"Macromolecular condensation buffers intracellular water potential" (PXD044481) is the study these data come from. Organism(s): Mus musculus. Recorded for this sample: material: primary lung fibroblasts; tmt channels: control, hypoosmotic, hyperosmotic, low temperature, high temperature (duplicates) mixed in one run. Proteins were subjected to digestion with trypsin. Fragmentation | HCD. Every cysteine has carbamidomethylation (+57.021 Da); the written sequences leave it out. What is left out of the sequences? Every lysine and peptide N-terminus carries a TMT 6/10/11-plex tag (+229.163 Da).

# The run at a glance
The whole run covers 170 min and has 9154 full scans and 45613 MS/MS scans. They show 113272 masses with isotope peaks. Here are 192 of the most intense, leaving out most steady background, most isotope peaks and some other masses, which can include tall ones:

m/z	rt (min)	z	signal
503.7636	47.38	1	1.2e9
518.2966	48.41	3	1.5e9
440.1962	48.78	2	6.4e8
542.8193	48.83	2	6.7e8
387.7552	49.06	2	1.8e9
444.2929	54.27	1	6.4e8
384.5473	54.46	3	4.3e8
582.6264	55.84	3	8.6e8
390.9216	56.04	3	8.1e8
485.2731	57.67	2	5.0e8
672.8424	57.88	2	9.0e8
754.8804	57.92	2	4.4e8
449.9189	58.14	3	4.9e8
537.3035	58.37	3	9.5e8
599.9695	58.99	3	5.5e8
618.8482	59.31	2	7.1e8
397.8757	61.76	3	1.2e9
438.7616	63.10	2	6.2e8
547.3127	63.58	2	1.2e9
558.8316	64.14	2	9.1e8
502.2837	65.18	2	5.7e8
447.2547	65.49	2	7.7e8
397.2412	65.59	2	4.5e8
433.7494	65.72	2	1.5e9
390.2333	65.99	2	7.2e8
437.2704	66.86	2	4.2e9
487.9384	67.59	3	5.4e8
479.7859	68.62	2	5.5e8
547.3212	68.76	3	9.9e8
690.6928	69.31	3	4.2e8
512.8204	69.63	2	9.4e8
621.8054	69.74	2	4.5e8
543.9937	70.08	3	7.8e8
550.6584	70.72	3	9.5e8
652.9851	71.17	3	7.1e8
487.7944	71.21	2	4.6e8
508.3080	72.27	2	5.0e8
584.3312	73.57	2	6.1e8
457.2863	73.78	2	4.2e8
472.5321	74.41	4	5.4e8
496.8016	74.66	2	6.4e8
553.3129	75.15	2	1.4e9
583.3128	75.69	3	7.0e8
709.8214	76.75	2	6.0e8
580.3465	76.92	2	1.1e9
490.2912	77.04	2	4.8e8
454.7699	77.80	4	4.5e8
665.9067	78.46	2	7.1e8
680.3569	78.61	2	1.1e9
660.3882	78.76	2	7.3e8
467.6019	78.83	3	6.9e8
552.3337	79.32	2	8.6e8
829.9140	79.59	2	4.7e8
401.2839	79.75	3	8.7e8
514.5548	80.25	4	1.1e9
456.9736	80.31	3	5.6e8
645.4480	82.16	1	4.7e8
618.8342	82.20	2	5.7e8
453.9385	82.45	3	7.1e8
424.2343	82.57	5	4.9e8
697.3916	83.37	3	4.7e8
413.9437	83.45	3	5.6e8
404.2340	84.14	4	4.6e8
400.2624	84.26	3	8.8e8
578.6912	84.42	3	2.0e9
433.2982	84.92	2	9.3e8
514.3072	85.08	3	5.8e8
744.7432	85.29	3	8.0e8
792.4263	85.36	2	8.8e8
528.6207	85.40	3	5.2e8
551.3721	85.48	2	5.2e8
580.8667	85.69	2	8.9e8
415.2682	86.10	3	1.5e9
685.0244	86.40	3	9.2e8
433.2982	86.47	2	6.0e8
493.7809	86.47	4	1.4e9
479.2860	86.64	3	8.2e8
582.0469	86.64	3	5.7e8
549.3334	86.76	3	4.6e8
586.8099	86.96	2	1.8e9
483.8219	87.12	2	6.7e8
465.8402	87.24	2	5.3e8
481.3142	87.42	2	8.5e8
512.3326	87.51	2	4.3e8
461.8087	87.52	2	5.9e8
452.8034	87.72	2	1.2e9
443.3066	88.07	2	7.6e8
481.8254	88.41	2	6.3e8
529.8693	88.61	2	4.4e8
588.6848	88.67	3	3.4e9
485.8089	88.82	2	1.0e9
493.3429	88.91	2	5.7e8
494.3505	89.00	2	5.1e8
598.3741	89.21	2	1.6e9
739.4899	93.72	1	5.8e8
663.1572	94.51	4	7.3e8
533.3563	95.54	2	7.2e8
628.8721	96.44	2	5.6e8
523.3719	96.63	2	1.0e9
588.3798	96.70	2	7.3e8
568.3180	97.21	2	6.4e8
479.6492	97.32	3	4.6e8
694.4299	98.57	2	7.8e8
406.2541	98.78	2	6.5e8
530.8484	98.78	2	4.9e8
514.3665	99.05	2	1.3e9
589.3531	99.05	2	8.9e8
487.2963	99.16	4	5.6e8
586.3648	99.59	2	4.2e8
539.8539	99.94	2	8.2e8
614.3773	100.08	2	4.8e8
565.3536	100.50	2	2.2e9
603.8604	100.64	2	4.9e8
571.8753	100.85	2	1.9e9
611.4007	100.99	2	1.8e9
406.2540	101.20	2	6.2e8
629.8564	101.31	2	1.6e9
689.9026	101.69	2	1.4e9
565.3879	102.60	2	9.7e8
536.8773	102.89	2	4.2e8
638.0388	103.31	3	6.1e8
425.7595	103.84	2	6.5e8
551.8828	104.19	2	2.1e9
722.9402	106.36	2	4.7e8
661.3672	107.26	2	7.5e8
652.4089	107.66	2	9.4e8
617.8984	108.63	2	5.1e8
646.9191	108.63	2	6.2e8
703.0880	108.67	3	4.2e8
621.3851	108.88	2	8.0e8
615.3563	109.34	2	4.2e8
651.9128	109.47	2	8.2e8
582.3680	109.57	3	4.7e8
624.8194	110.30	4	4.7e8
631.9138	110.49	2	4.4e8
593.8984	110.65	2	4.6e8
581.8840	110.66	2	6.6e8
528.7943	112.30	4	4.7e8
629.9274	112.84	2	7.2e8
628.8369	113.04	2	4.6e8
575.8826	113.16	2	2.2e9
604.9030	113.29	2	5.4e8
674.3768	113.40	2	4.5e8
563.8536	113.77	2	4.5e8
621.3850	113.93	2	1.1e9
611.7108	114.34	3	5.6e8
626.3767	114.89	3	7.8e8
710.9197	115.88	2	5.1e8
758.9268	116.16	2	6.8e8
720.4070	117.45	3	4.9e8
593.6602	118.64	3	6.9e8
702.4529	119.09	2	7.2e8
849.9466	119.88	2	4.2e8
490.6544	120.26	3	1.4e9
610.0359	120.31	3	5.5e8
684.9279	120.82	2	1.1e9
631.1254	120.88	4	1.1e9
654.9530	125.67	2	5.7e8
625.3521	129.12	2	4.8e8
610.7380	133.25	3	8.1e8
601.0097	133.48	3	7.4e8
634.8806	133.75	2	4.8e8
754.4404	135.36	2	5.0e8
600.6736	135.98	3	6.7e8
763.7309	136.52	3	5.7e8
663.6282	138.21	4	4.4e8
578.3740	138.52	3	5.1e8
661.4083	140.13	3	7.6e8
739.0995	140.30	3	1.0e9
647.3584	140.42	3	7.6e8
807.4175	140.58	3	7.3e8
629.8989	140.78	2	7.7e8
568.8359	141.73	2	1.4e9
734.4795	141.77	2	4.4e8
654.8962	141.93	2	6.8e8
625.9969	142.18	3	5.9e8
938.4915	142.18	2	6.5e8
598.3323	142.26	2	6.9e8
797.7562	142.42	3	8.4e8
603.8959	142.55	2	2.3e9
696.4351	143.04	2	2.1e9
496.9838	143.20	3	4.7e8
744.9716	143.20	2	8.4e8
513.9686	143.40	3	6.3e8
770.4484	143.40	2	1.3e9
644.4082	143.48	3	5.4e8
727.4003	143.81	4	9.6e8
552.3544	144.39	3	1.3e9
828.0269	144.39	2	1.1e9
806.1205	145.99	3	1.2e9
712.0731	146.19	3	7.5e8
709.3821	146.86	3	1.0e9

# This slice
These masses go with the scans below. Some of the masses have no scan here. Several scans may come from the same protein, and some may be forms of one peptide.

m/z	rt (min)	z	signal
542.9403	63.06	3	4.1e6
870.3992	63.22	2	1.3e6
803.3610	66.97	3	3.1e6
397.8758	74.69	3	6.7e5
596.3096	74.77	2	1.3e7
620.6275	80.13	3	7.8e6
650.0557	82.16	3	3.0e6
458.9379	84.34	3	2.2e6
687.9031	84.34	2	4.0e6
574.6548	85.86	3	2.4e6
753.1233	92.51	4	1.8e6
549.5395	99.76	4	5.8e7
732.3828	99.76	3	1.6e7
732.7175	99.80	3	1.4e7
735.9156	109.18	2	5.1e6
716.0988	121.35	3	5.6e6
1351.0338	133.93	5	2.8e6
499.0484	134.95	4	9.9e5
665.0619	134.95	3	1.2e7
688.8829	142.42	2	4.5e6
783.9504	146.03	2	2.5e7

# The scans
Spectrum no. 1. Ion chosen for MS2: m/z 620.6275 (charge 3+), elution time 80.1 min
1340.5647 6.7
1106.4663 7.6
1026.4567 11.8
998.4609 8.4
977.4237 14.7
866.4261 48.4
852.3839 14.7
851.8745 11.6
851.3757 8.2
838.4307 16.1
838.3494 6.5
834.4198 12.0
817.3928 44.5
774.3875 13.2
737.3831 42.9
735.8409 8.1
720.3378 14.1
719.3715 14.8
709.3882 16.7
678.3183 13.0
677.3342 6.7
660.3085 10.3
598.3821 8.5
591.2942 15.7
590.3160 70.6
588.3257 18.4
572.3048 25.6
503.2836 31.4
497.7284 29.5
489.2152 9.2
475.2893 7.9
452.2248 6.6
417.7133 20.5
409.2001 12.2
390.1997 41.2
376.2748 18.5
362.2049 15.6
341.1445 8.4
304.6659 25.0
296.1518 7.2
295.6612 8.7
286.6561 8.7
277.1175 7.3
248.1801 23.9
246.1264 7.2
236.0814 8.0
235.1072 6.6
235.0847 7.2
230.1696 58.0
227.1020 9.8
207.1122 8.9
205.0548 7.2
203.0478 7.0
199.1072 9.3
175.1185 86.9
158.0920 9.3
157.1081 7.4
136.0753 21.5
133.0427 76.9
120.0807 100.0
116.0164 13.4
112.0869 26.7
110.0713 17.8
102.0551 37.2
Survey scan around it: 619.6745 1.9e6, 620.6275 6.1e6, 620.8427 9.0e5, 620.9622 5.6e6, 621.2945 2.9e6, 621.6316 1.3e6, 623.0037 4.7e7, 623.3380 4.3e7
Annotated peaks: 102.0551 [immonium E], 112.0869 [immonium R-NH3], 120.0807 [immonium F], 133.0427 [immonium C(cam)], 136.0753 [immonium Y], 157.1081 [y1-H2O], 158.0920 [y1-NH3], 175.1185 [y1], 199.1072 [internal-PE-CO], 207.1122 [internal-SF-CO], 227.1020 [internal-PE], 230.1696 [intact tag], 235.1072 [internal-SF], 277.1175 [internal-FE], 296.1518 [y4-NH3^2], 304.6659 [y4^2], 341.1445 [internal-PEN], 362.2049 [a1], 390.1997 [b1], 409.2001 [y6-NH3^2], 417.7133 [y6^2], 475.2893 [a2], 489.2152 [y7-NH3^2], 497.7284 [y7^2], 503.2836 [b2], 572.3048 [b3-H2O], 590.3160 [b3], 591.2942 [y4-NH3], 660.3085 [internal-PENYR], 709.3882 [a4], 719.3715 [b4-H2O], 720.3378 [y5-NH3], 735.8409 [y11^2], 737.3831 [b4], 817.3928 [y6-NH3], 834.4198 [y6], 838.4307 [a5], 866.4261 [b5], 977.4237 [y7-NH3], 998.4609 [a6], 1026.4567 [b6], 1106.4663 [y8-NH3], 1340.5647 [y10-NH3]
Peptide matches:
- CLSFECPENYRR (firm)
Source protein: Fibulin-1 (Fbln1, Q08879)

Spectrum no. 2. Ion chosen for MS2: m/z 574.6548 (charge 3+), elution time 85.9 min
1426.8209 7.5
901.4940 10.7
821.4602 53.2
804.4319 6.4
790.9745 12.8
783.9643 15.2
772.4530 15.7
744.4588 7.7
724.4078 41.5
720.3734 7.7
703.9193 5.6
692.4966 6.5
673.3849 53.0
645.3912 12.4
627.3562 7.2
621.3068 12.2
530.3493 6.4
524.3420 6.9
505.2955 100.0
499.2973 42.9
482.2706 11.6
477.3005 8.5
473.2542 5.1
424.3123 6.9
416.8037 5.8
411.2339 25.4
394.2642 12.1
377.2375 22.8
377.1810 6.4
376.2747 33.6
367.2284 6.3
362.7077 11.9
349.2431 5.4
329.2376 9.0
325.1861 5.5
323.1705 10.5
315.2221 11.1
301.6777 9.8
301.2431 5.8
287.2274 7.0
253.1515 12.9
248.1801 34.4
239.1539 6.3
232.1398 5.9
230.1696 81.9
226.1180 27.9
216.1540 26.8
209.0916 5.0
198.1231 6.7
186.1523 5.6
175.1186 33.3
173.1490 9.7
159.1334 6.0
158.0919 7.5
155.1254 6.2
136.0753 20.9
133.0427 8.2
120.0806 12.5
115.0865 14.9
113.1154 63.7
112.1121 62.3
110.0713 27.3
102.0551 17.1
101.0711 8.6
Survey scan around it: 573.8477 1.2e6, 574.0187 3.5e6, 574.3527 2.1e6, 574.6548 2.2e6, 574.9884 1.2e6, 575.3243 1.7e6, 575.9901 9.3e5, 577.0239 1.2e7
Annotated peaks: 101.0711 [immonium Q], 102.0551 [immonium E], 120.0806 [immonium F], 158.0919 [y1-NH3], 175.1186 [y1], 198.1231 [internal-QP-CO], 226.1180 [internal-QP], 230.1696 [intact tag], 323.1705 [internal-PPQ], 325.1861 [internal-PQV], 349.2431 [a1], 362.7077 [y6^2], 377.2375 [b1], 411.2339 [y7^2], 477.3005 [a2], 482.2706 [y4-NH3], 499.2973 [y4], 505.2955 [b2], 627.3562 [y5], 645.3912 [a4], 673.3849 [b4], 724.4078 [y6], 744.4588 [a5], 772.4530 [b5], 804.4319 [y7-NH3], 821.4602 [y7], 901.4940 [b6]
Peptide matches:
- FQPAVEPPQPQVR (firm)
Source protein: Hydroxyacylglutathione hydrolase-like protein (Haghl, Q9DB32)

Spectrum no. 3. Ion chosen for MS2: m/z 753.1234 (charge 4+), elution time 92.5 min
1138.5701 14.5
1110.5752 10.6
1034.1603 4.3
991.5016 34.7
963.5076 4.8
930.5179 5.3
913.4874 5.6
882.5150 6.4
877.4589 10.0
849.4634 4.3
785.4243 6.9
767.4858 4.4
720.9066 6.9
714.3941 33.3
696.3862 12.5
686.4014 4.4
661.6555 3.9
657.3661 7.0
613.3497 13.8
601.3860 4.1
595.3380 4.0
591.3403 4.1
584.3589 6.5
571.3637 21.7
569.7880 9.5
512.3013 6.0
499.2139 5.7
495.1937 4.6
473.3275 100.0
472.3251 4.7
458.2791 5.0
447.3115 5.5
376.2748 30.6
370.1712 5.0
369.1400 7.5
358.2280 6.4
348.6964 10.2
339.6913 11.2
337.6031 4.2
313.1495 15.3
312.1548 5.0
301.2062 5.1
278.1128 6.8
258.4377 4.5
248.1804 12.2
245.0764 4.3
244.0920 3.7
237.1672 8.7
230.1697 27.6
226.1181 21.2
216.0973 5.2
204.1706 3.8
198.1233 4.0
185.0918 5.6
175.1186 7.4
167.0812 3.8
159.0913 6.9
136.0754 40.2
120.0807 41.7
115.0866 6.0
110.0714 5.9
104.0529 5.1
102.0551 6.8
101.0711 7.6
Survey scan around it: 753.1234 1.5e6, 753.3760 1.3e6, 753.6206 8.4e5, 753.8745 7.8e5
Annotated peaks: 101.0711 [immonium Q], 102.0551 [immonium E], 104.0529 [immonium M], 120.0807 [immonium F], 136.0754 [immonium Y], 167.0812 [internal-SP-H2O], 185.0918 [internal-SP], 198.1233 [internal-PQ-CO], 216.0973 [internal-QS], 226.1181 [internal-PQ], 230.1697 [intact tag], 237.1672 [y2^2], 244.0920 [internal-NE], 278.1128 [internal-YN], 301.2062 [b1], 313.1495 [internal-PQS], 358.2280 [b2], 370.1712 [internal-PSAN], 376.2748 [y1], 473.3275 [y2], 499.2139 [internal-PSANE], 512.3013 [b4], 584.3589 [y3-NH3], 595.3380 [b5-H2O], 601.3860 [y3], 613.3497 [b5], 686.4014 [a6], 696.3862 [b6-H2O], 714.3941 [b6], 849.4634 [a7], 877.4589 [b7], 913.4874 [y6-NH3], 930.5179 [y6], 963.5076 [a8], 991.5016 [b8], 1110.5752 [a9], 1138.5701 [b9]
Peptide matches:
- AGPGTTYNFPQSPSANEMTNNQPK (firm)
Source protein: Melanoma-associated antigen D1 (Maged1, Q9QYH6)

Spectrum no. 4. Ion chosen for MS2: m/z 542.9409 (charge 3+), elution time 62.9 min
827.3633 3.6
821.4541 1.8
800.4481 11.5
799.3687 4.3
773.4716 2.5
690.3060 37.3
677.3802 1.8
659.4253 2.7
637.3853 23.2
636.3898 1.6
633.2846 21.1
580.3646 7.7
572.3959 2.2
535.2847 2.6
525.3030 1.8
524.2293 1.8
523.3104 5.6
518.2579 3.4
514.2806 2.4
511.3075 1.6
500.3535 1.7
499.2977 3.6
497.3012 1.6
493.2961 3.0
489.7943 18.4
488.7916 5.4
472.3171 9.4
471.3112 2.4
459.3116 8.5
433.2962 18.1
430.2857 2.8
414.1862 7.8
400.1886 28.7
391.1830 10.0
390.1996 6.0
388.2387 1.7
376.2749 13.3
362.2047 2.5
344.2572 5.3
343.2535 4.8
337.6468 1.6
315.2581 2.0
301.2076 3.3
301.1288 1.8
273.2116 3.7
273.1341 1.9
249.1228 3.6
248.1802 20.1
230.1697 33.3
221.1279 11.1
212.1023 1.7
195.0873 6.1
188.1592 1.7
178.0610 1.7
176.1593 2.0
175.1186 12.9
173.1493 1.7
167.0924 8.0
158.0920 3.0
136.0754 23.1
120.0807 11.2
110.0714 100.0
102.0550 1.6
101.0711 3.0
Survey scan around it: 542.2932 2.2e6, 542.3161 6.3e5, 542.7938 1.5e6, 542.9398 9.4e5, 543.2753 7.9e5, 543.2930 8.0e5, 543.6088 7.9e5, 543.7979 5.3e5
Annotated peaks: 101.0711 [immonium Q], 110.0714 [immonium H], 120.0807 [immonium F], 136.0754 [immonium Y], 167.0924 [internal-GH-CO], 195.0873 [internal-GH], 230.1697 [intact tag], 273.1341 [internal-HY-CO], 301.1288 [internal-HY], 362.2047 [a1], 376.2749 [y1], 390.1996 [b1], 414.1862 [b5^2], 433.2962 [y2], 518.2579 [b2], 524.2293 [b7^2], 580.3646 [y3], 633.2846 [b3], 637.3853 [y4], 690.3060 [b4], 799.3687 [a5], 800.4481 [y5], 827.3633 [b5]
Peptide matches:
- CQDGHYGFGK (firm)
Source protein: Multiple epidermal growth factor-like domains protein 9 (Megf9, Q8BH27)

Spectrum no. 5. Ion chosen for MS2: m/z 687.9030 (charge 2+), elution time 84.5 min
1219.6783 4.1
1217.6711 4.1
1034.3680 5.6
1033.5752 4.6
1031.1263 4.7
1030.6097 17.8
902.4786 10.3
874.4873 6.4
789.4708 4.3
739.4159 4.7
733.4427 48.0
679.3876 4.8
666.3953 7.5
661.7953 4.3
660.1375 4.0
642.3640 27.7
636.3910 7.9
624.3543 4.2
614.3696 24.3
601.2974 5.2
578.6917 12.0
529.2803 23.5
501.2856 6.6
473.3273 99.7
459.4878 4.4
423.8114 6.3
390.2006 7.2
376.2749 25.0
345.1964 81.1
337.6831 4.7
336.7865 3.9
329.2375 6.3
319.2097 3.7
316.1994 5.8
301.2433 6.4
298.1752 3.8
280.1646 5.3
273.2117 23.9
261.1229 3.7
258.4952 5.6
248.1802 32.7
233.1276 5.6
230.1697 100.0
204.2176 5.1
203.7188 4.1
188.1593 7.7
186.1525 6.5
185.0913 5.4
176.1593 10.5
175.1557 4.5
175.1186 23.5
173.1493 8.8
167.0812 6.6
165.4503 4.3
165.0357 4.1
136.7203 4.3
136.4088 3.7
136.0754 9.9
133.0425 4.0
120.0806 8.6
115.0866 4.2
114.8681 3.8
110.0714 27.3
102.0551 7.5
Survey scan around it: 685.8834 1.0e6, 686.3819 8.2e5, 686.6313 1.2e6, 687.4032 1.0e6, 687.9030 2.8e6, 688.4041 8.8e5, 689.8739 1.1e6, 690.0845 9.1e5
Annotated peaks: 136.0754 [immonium Y], 167.0812 [internal-PS-H2O], 185.0913 [internal-PS], 230.1697 [intact tag], 233.1276 [internal-PY-CO], 261.1229 [internal-PY], 280.1646 [internal-PSL-H2O], 298.1752 [internal-PSL], 345.1964 [b1], 376.2749 [y1], 473.3273 [y2], 501.2856 [a3], 529.2803 [b3], 614.3696 [a4], 624.3543 [b4-H2O], 636.3910 [y3], 642.3640 [b4], 679.3876 [precursor-NH3^2], 733.4427 [y4], 739.4159 [b5], 874.4873 [a6], 902.4786 [b6], 1030.6097 [y7]
Peptide matches:
- DPSLPYPK (firm)
Source protein: WASH complex subunit 5 (Washc5, Q8C2E7)

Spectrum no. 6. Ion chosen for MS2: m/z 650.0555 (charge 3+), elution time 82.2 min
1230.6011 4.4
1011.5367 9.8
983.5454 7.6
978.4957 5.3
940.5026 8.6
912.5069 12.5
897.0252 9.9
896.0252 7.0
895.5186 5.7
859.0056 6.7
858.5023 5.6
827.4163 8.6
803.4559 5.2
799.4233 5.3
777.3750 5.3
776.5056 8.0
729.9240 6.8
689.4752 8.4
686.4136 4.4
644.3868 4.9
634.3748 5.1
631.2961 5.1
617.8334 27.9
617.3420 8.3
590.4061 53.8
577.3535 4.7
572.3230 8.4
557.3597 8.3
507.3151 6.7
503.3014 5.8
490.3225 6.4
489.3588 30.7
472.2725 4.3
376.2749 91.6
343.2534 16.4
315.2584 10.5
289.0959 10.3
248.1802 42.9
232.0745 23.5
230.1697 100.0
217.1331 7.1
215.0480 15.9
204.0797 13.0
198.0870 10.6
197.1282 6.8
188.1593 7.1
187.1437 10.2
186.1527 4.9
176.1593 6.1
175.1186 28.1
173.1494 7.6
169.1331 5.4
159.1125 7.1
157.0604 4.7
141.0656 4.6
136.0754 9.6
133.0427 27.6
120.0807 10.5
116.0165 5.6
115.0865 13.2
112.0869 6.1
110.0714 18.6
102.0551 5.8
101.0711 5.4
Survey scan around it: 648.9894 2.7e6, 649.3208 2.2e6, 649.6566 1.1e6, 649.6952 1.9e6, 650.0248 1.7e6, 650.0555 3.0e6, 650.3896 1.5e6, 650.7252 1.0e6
Annotated peaks: 120.0807 [immonium F], 230.1697 [intact tag], 315.2584 [a1], 343.2534 [b1], 376.2749 [y1], 490.3225 [b2], 577.3535 [b3], 634.3748 [b4], 644.3868 [precursor-NH3^3], 686.4136 [y9^2], 729.9240 [y10^2], 803.4559 [y11^2]
Peptide matches:
- LFSGPNAANNKK (good)
Source protein: Spermatid perinuclear RNA-binding protein (Strbp, Q91WM1)

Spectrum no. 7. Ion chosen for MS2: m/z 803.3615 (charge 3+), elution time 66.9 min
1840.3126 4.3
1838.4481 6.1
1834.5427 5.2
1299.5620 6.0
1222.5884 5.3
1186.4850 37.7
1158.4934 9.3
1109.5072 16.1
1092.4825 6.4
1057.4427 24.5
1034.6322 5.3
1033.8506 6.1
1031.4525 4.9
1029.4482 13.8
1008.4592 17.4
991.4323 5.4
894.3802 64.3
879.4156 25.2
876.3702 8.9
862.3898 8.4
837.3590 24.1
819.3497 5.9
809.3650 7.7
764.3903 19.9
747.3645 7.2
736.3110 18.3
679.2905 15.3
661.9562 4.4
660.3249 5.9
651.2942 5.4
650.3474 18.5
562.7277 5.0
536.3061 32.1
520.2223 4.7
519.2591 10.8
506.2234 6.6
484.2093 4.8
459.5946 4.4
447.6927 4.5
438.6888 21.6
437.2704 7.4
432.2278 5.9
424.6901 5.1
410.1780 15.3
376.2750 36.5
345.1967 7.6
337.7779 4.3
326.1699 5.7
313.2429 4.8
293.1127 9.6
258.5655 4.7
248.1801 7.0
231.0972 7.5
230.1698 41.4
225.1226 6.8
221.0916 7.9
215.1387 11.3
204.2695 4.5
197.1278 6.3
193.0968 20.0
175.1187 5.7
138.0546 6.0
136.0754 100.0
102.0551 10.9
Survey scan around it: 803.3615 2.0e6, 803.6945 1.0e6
Annotated peaks: 102.0551 [immonium E], 136.0754 [immonium Y], 193.0968 [internal-GY-CO], 197.1278 [internal-LT-H2O], 215.1387 [internal-LT], 221.0916 [internal-GY], 230.1698 [intact tag], 231.0972 [internal-TE], 293.1127 [internal-YE], 345.1967 [b1], 376.2750 [y1], 432.2278 [b2], 519.2591 [b3], 536.3061 [y2], 650.3474 [y3], 651.2942 [a4], 679.2905 [b4], 736.3110 [b5], 747.3645 [y4-NH3], 764.3903 [y4], 809.3650 [a6], 819.3497 [b6-H2O], 837.3590 [b6], 862.3898 [y5-NH3], 876.3702 [b7-H2O], 879.4156 [y5], 894.3802 [b7], 991.4323 [y6-NH3], 1008.4592 [y6], 1029.4482 [a8], 1057.4427 [b8], 1092.4825 [y7-NH3], 1109.5072 [y7], 1158.4934 [a9], 1186.4850 [b9], 1222.5884 [y8], 1299.5620 [b10]
Peptide matches:
- DSSCGTGYELTEDNNCK (firm)
Source protein: Fibulin-1 (Fbln1, Q08879)

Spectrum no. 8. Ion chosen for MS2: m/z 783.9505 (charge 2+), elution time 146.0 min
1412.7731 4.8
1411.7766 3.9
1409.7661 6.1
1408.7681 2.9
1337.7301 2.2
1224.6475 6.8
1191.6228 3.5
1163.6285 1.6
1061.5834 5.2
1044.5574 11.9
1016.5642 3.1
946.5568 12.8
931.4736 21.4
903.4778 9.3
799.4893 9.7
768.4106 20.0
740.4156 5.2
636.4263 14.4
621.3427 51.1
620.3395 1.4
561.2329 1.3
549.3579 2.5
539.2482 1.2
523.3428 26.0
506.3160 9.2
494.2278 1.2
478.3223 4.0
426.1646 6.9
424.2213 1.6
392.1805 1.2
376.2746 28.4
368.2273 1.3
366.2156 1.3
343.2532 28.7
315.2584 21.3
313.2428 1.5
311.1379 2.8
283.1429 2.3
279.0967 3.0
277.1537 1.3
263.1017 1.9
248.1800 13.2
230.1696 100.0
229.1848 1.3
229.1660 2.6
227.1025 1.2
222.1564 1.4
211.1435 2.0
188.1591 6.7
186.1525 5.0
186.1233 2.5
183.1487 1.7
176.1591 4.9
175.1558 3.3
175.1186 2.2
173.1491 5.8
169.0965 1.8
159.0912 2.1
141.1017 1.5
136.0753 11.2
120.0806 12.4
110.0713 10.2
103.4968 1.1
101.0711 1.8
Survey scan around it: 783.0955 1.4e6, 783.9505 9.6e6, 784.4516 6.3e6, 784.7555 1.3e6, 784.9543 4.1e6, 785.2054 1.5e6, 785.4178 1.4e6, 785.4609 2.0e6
Annotated peaks: 120.0806 [immonium F], 136.0753 [immonium Y], 230.1696 [intact tag], 263.1017 [internal-DF], 277.1537 [internal-YL], 279.0967 [internal-YD], 283.1429 [internal-FY-CO], 311.1379 [internal-FY], 315.2584 [a1], 343.2532 [b1], 376.2746 [y1], 424.2213 [internal-FYL], 426.1646 [internal-YDF], 478.3223 [a2], 506.3160 [b2], 523.3428 [y2], 539.2482 [internal-DFYL], 621.3427 [b3], 636.4263 [y3], 740.4156 [a4], 768.4106 [b4], 799.4893 [y4], 903.4778 [a5], 931.4736 [b5], 946.5568 [y5], 1016.5642 [a6], 1044.5574 [b6], 1061.5834 [y6], 1163.6285 [a7], 1191.6228 [b7], 1224.6475 [y7]
Peptide matches:
- LYDFYLFK (firm)
Source protein: Transcriptional regulator QRICH1 (Qrich1, Q3UA37)

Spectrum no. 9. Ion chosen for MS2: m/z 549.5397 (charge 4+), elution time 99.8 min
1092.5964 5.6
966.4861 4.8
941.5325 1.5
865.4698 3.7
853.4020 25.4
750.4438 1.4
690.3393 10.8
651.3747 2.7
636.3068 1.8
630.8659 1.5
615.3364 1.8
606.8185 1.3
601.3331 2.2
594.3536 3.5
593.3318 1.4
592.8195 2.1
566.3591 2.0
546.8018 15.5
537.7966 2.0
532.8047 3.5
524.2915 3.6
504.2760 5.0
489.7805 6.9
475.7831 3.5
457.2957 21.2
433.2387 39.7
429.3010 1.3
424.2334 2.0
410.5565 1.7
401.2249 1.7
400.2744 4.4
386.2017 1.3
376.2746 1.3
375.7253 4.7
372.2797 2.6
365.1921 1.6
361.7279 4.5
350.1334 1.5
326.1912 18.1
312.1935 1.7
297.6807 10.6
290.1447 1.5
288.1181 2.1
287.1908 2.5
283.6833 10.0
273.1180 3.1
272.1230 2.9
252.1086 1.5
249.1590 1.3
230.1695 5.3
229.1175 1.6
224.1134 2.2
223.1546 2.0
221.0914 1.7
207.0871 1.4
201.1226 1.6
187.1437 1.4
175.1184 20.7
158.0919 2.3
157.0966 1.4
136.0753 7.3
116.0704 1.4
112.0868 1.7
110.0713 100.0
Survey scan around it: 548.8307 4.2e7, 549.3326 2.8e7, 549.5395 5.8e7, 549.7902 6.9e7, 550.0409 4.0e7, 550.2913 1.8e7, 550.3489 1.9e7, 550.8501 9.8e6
Annotated peaks: 110.0713 [immonium H], 112.0868 [immonium R-NH3], 136.0753 [immonium Y], 157.0966 [internal-GV], 158.0919 [y1-NH3], 175.1184 [y1], 201.1226 [internal-DL-CO], 221.0914 [internal-YG], 224.1134 [internal-NH-CO], 229.1175 [internal-DL], 230.1695 [intact tag], 252.1086 [internal-NH], 272.1230 [internal-GVD], 273.1180 [y2-NH3], 287.1908 [b1], 288.1181 [internal-GET], 290.1447 [y2], 297.6807 [b4^2], 326.1912 [b5^2], 350.1334 [internal-YGE], 365.1921 [internal-LNH], 372.2797 [a2], 375.7253 [b6^2], 386.2017 [y3-NH3], 400.2744 [b2], 410.5565 [b10^3], 424.2334 [b7-H2O^2], 429.3010 [a3], 433.2387 [b7^2], 457.2957 [b3], 489.7805 [b8^2], 504.2760 [y4], 537.7966 [b9-H2O^2], 546.8018 [b9^2], 566.3591 [a4], 594.3536 [b4], 606.8185 [b10-NH3^2], 615.3364 [b10^2], 651.3747 [b5], 690.3393 [y6], 750.4438 [b6], 853.4020 [y7], 865.4698 [b7], 966.4861 [y8], 1092.5964 [b9]
Peptide matches:
- GLGHGVDLNHIYGETLDR (firm)
Source protein: Prostaglandin G/H synthase 2 (Ptgs2, Q05769)

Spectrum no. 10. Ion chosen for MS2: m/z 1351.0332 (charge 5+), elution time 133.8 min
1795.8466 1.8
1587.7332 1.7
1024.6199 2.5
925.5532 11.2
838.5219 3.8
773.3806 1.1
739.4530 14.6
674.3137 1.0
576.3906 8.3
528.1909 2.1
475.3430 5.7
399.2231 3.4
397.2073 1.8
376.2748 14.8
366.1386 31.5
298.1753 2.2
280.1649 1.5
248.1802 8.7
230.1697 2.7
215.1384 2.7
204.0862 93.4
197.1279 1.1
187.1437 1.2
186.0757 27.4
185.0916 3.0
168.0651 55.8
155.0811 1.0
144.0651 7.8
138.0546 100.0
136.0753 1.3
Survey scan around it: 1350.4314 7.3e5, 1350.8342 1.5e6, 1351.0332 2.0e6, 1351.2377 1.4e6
Annotated peaks: -
Peptide matches: not identified

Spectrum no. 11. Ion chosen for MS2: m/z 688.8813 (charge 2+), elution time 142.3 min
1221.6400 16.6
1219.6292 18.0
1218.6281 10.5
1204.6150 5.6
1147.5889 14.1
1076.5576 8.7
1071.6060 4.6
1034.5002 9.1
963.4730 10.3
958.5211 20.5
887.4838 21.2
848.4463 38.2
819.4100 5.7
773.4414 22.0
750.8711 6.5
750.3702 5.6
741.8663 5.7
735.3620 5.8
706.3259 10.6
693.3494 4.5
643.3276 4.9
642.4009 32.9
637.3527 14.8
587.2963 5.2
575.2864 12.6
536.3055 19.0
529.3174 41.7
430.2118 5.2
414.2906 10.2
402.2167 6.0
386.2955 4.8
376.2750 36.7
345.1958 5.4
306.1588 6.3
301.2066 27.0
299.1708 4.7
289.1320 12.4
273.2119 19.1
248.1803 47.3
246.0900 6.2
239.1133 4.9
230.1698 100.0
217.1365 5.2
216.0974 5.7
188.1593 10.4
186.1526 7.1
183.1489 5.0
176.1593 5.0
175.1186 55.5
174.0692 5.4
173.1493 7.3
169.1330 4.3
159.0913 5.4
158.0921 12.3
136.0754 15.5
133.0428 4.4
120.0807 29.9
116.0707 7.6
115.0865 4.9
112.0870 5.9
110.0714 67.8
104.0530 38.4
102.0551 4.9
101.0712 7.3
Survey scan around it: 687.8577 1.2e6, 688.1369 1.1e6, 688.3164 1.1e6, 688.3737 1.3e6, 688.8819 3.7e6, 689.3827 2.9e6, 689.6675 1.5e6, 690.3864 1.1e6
Annotated peaks: 104.0530 [immonium M], 112.0870 [immonium R-NH3], 158.0921 [y1-NH3], 175.1186 [y1], 230.1698 [intact tag], 246.0900 [internal-MN], 273.2119 [a1], 289.1320 [y2-NH3], 299.1708 [internal-NAL], 301.2066 [b1], 306.1588 [y2], 386.2955 [a2], 402.2167 [y3-NH3], 414.2906 [b2], 430.2118 [internal-LMNA], 529.3174 [b3], 587.2963 [y5-NH3], 642.4009 [b4], 735.3620 [y6], 773.4414 [b5], 848.4463 [y7], 887.4838 [b6], 958.5211 [b7], 963.4730 [y8], 1071.6060 [b8], 1076.5576 [y9]
Peptide matches:
- AIDLMNALMR (firm)
Source protein: Spermatid perinuclear RNA-binding protein (Strbp, Q91WM1)

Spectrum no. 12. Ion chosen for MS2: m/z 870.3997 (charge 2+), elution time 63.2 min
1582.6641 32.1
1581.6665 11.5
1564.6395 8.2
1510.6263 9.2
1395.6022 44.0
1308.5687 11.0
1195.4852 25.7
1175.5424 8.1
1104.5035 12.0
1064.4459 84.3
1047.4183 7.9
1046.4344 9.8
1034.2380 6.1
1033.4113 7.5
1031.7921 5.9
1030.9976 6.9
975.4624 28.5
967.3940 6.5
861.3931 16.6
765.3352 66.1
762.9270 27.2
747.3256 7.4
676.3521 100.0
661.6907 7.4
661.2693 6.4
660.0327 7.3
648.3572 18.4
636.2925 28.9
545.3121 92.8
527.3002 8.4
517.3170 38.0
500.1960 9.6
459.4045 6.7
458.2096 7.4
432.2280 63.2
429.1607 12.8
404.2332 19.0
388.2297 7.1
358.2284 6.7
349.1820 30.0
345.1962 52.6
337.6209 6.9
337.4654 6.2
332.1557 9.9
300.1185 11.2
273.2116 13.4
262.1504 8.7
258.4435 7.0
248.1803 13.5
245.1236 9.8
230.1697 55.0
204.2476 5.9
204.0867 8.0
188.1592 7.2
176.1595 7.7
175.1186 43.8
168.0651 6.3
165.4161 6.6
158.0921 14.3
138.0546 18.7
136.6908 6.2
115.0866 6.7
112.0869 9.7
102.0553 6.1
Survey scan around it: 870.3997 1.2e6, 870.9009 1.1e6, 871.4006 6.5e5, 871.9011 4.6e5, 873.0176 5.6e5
Annotated peaks: 102.0553 [immonium E], 112.0869 [immonium R-NH3], 158.0921 [y1-NH3], 175.1186 [y1], 230.1697 [intact tag], 245.1236 [y2-NH3], 262.1504 [y2], 300.1185 [internal-PSD], 332.1557 [y3-NH3], 345.1962 [b1], 349.1820 [y3], 404.2332 [a2], 429.1607 [internal-PSDE], 432.2280 [b2], 500.1960 [internal-PSDEA], 517.3170 [a3], 527.3002 [b3-H2O], 545.3121 [b3], 636.2925 [y6], 648.3572 [a4], 676.3521 [b4], 747.3256 [y7-H2O], 765.3352 [y7], 861.3931 [precursor-H2O^2], 967.3940 [y9], 975.4624 [b7], 1046.4344 [y10-H2O], 1047.4183 [y10-NH3], 1064.4459 [y10], 1104.5035 [b8], 1175.5424 [b9], 1195.4852 [y11], 1308.5687 [y12], 1395.6022 [y13]
Peptide matches:
- DSLMPSDEASESSR (firm)
Source protein: Voltage-dependent L-type calcium channel subunit beta-3 (Cacnb3, P54285)

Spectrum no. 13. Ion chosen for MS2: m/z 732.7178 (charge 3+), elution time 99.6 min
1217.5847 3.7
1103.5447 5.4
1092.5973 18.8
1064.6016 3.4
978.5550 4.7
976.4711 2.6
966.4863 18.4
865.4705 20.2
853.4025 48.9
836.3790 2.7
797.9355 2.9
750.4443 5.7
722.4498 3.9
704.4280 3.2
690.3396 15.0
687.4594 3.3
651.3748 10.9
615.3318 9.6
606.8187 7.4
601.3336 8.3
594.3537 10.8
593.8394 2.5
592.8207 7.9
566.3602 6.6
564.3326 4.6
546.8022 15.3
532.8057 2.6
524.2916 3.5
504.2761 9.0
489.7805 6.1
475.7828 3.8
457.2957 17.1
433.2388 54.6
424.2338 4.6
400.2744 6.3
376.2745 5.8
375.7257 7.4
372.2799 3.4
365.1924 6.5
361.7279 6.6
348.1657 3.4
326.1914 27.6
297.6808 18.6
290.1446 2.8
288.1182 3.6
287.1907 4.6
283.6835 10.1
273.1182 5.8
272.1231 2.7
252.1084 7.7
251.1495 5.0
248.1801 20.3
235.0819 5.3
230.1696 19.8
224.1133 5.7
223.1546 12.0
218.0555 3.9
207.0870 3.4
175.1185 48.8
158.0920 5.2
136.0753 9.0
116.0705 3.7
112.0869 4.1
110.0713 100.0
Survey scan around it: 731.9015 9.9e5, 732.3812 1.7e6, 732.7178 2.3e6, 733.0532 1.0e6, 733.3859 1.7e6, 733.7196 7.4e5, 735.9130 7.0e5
Annotated peaks: 110.0713 [immonium H], 112.0869 [immonium R-NH3], 136.0753 [immonium Y], 158.0920 [y1-NH3], 175.1185 [y1], 223.1546 [internal-HI-CO], 224.1133 [internal-NH-CO], 230.1696 [intact tag], 251.1495 [internal-HI], 252.1084 [internal-NH], 272.1231 [internal-GVD], 273.1182 [y2-NH3], 287.1907 [b1], 288.1182 [internal-GET], 290.1446 [y2], 297.6808 [b4^2], 326.1914 [b5^2], 365.1924 [internal-LNH], 372.2799 [a2], 375.7257 [b6^2], 400.2744 [b2], 424.2338 [b7-H2O^2], 433.2388 [b7^2], 457.2957 [b3], 489.7805 [b8^2], 504.2761 [y4], 546.8022 [b9^2], 566.3602 [a4], 594.3537 [b4], 606.8187 [b10-NH3^2], 615.3318 [b10^2], 651.3748 [b5], 690.3396 [y6], 722.4498 [a6], 750.4443 [b6], 836.3790 [y7-NH3], 853.4025 [y7], 865.4705 [b7], 966.4863 [y8], 978.5550 [b8], 1064.6016 [a9], 1092.5973 [b9], 1103.5447 [y9], 1217.5847 [y10]
Peptide matches:
- GLGHGVDLNHIYGETLDR isolated at M+1 (firm)
Source protein: Prostaglandin G/H synthase 2 (Ptgs2, Q05769)

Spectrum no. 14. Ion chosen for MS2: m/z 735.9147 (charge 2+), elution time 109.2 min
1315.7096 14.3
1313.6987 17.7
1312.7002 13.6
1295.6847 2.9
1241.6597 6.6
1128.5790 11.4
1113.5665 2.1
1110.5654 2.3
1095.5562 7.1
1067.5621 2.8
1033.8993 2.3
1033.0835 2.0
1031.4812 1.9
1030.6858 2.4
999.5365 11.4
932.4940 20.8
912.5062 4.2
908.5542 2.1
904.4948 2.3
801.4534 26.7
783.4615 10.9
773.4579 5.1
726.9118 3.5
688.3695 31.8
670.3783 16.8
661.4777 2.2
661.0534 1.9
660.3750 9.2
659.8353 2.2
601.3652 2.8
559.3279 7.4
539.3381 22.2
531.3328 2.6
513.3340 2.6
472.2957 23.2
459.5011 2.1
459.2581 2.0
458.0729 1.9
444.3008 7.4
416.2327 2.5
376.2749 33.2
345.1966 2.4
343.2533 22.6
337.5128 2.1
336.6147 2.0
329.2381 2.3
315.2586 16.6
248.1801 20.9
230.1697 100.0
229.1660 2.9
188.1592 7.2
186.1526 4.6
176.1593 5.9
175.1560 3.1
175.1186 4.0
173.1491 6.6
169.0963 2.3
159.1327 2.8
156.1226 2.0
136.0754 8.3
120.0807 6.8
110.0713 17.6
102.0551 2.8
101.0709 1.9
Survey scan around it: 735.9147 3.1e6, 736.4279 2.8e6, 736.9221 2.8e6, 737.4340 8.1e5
Annotated peaks: 102.0551 [immonium E], 136.0754 [immonium Y], 230.1697 [intact tag], 315.2586 [a1], 343.2533 [b1], 376.2749 [y1], 444.3008 [a2], 472.2957 [b2], 531.3328 [a3], 539.3381 [y2], 559.3279 [b3], 660.3750 [a4], 670.3783 [y3], 688.3695 [b4], 726.9118 [precursor-H2O^2], 773.4579 [a5], 783.4615 [y4], 801.4534 [b5], 904.4948 [a6], 912.5062 [y5], 932.4940 [b6], 999.5365 [y6], 1067.5621 [a7], 1095.5562 [b7], 1110.5654 [y7-H2O], 1128.5790 [y7]
Peptide matches:
- LESELMYK (firm)
Source protein: MICAL-like protein 2 (Micall2, Q3TN34)

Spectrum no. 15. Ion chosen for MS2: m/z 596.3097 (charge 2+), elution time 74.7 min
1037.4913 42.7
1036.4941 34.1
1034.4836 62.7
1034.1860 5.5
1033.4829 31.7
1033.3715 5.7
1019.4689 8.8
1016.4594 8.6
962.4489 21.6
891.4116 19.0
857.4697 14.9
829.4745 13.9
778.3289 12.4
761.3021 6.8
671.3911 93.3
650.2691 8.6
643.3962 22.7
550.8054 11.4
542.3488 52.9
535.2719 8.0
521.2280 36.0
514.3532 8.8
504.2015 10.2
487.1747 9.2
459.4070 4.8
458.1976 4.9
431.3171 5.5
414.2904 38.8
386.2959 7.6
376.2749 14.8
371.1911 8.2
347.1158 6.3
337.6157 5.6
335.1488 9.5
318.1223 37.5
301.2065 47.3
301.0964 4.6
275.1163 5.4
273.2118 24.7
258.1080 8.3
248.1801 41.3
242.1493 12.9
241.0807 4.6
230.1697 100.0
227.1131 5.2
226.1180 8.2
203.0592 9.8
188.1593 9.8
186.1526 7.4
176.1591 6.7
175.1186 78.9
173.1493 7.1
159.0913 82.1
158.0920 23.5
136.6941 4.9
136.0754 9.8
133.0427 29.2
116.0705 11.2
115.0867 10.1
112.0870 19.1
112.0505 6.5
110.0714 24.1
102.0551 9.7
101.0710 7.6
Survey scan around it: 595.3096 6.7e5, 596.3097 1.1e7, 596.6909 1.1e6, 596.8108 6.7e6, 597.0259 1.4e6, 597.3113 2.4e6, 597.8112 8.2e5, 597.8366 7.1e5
Annotated peaks: 101.0710 [immonium Q], 102.0551 [immonium E], 112.0870 [immonium R-NH3], 133.0427 [immonium C(cam)], 158.0920 [y1-NH3], 159.0913 [immonium W], 175.1186 [y1], 230.1697 [intact tag], 242.1493 [internal-LQ], 258.1080 [internal-QE], 273.2118 [a1], 301.2065 [b1], 318.1223 [y2-NH3], 335.1488 [y2], 347.1158 [internal-WC], 371.1911 [internal-LQE], 386.2959 [a2], 414.2904 [b2], 504.2015 [y3-NH3], 514.3532 [a3], 521.2280 [y3], 542.3488 [b3], 643.3962 [a4], 650.2691 [y4], 671.3911 [b4], 761.3021 [y5-NH3], 778.3289 [y5], 829.4745 [a5], 857.4697 [b5], 891.4116 [y6]
Peptide matches:
- ALQEWCR (firm)
Source protein: MICAL-like protein 2 (Micall2, Q3TN34)

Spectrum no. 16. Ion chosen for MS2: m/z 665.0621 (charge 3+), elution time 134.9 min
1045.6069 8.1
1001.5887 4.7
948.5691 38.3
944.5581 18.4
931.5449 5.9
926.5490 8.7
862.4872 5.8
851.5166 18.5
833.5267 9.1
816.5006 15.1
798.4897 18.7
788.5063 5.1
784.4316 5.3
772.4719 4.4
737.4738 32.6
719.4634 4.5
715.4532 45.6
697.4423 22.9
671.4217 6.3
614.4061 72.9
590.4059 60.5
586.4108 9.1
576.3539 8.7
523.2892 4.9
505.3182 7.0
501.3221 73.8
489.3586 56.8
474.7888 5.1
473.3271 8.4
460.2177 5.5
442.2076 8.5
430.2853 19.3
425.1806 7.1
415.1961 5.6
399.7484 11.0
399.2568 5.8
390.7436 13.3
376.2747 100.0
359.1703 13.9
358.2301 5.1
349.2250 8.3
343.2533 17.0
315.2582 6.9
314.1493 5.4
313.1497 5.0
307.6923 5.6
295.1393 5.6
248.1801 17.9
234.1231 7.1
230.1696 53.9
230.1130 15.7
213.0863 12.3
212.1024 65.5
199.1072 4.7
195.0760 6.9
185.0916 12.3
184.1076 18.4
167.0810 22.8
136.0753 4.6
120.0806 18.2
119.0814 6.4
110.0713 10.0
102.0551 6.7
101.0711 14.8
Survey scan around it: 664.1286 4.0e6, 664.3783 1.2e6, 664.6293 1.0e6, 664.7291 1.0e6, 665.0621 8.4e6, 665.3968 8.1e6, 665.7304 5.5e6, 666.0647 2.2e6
Annotated peaks: 101.0711 [immonium Q], 120.0806 [immonium F], 184.1076 [internal-PN-CO], 199.1072 [internal-TP], 212.1024 [internal-PN], 230.1130 [internal-TQ], 230.1696 [intact tag], 295.1393 [internal-TPN-H2O], 313.1497 [internal-TPN], 315.2582 [a1], 343.2533 [b1], 359.1703 [internal-PNF], 376.2747 [y1], 430.2853 [b2], 460.2177 [internal-TPNF], 473.3271 [a3], 474.7888 [y6^2], 489.3586 [y2], 501.3221 [b3], 586.4108 [a4], 590.4059 [y3], 614.4061 [b4], 697.4423 [b5-H2O], 715.4532 [b5], 719.4634 [y4-H2O], 737.4738 [y4], 788.5063 [a6], 798.4897 [b6-H2O], 816.5006 [b6], 851.5166 [y5], 926.5490 [b7-H2O], 931.5449 [y6-NH3], 944.5581 [b7], 948.5691 [y6], 1045.6069 [b8]
Peptide matches:
- LSALTTQTPNFTIK (firm)
Source protein: MICAL-like protein 2 (Micall2, Q3TN34)

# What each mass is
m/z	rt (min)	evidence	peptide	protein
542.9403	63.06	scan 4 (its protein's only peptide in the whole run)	CQDGHYGFGK	Megf9 (rests on one peptide)
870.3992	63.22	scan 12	DSLMPSDEASESSR	Cacnb3
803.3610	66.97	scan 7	DSSCGTGYELTEDNNCK	Fbln1
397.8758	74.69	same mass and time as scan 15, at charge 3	ALQEWCR	Micall2
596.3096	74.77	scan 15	ALQEWCR	Micall2
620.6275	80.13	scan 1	CLSFECPENYRR	Fbln1
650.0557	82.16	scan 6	LFSGPNAANNKK	Strbp
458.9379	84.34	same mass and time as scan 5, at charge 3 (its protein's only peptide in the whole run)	DPSLPYPK	Washc5 (rests on one peptide)
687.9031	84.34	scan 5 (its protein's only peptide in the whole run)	DPSLPYPK	Washc5 (rests on one peptide)
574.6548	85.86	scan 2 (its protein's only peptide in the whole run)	FQPAVEPPQPQVR	Haghl (rests on one peptide)
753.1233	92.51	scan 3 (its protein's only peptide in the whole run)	AGPGTTYNFPQSPSANEMTNNQPK	Maged1 (rests on one peptide)
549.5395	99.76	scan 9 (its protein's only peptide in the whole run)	GLGHGVDLNHIYGETLDR	Ptgs2 (rests on one peptide)
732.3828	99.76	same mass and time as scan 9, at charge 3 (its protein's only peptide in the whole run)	GLGHGVDLNHIYGETLDR	Ptgs2 (rests on one peptide)
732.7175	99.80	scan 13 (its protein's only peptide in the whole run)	GLGHGVDLNHIYGETLDR isolated at M+1	Ptgs2 (rests on one peptide)
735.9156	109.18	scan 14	LESELMYK	Micall2
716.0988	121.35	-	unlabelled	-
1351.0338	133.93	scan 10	unlabelled	-
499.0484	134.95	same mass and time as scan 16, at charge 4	LSALTTQTPNFTIK	Micall2
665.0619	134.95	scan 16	LSALTTQTPNFTIK	Micall2
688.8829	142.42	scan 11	AIDLMNALMR	Strbp
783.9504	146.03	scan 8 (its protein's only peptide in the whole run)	LYDFYLFK	Qrich1 (rests on one peptide)

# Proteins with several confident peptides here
- Scans 1 and 7: 2 peptides of Fibulin-1 (Fbln1, Q08879). These scans cover residues 247-263 and 553-564 of its 705 residues.
- Scans 6 and 11: 2 peptides of Spermatid perinuclear RNA-binding protein (Strbp, Q91WM1). These scans cover residues 385-394 and 574-585 of its 672 residues.
- Scans 14, 15 and 16: 3 peptides of MICAL-like protein 2 (Micall2, Q3TN34). These scans cover residues 6-12, 620-633 and 900-907 of its 1009 residues.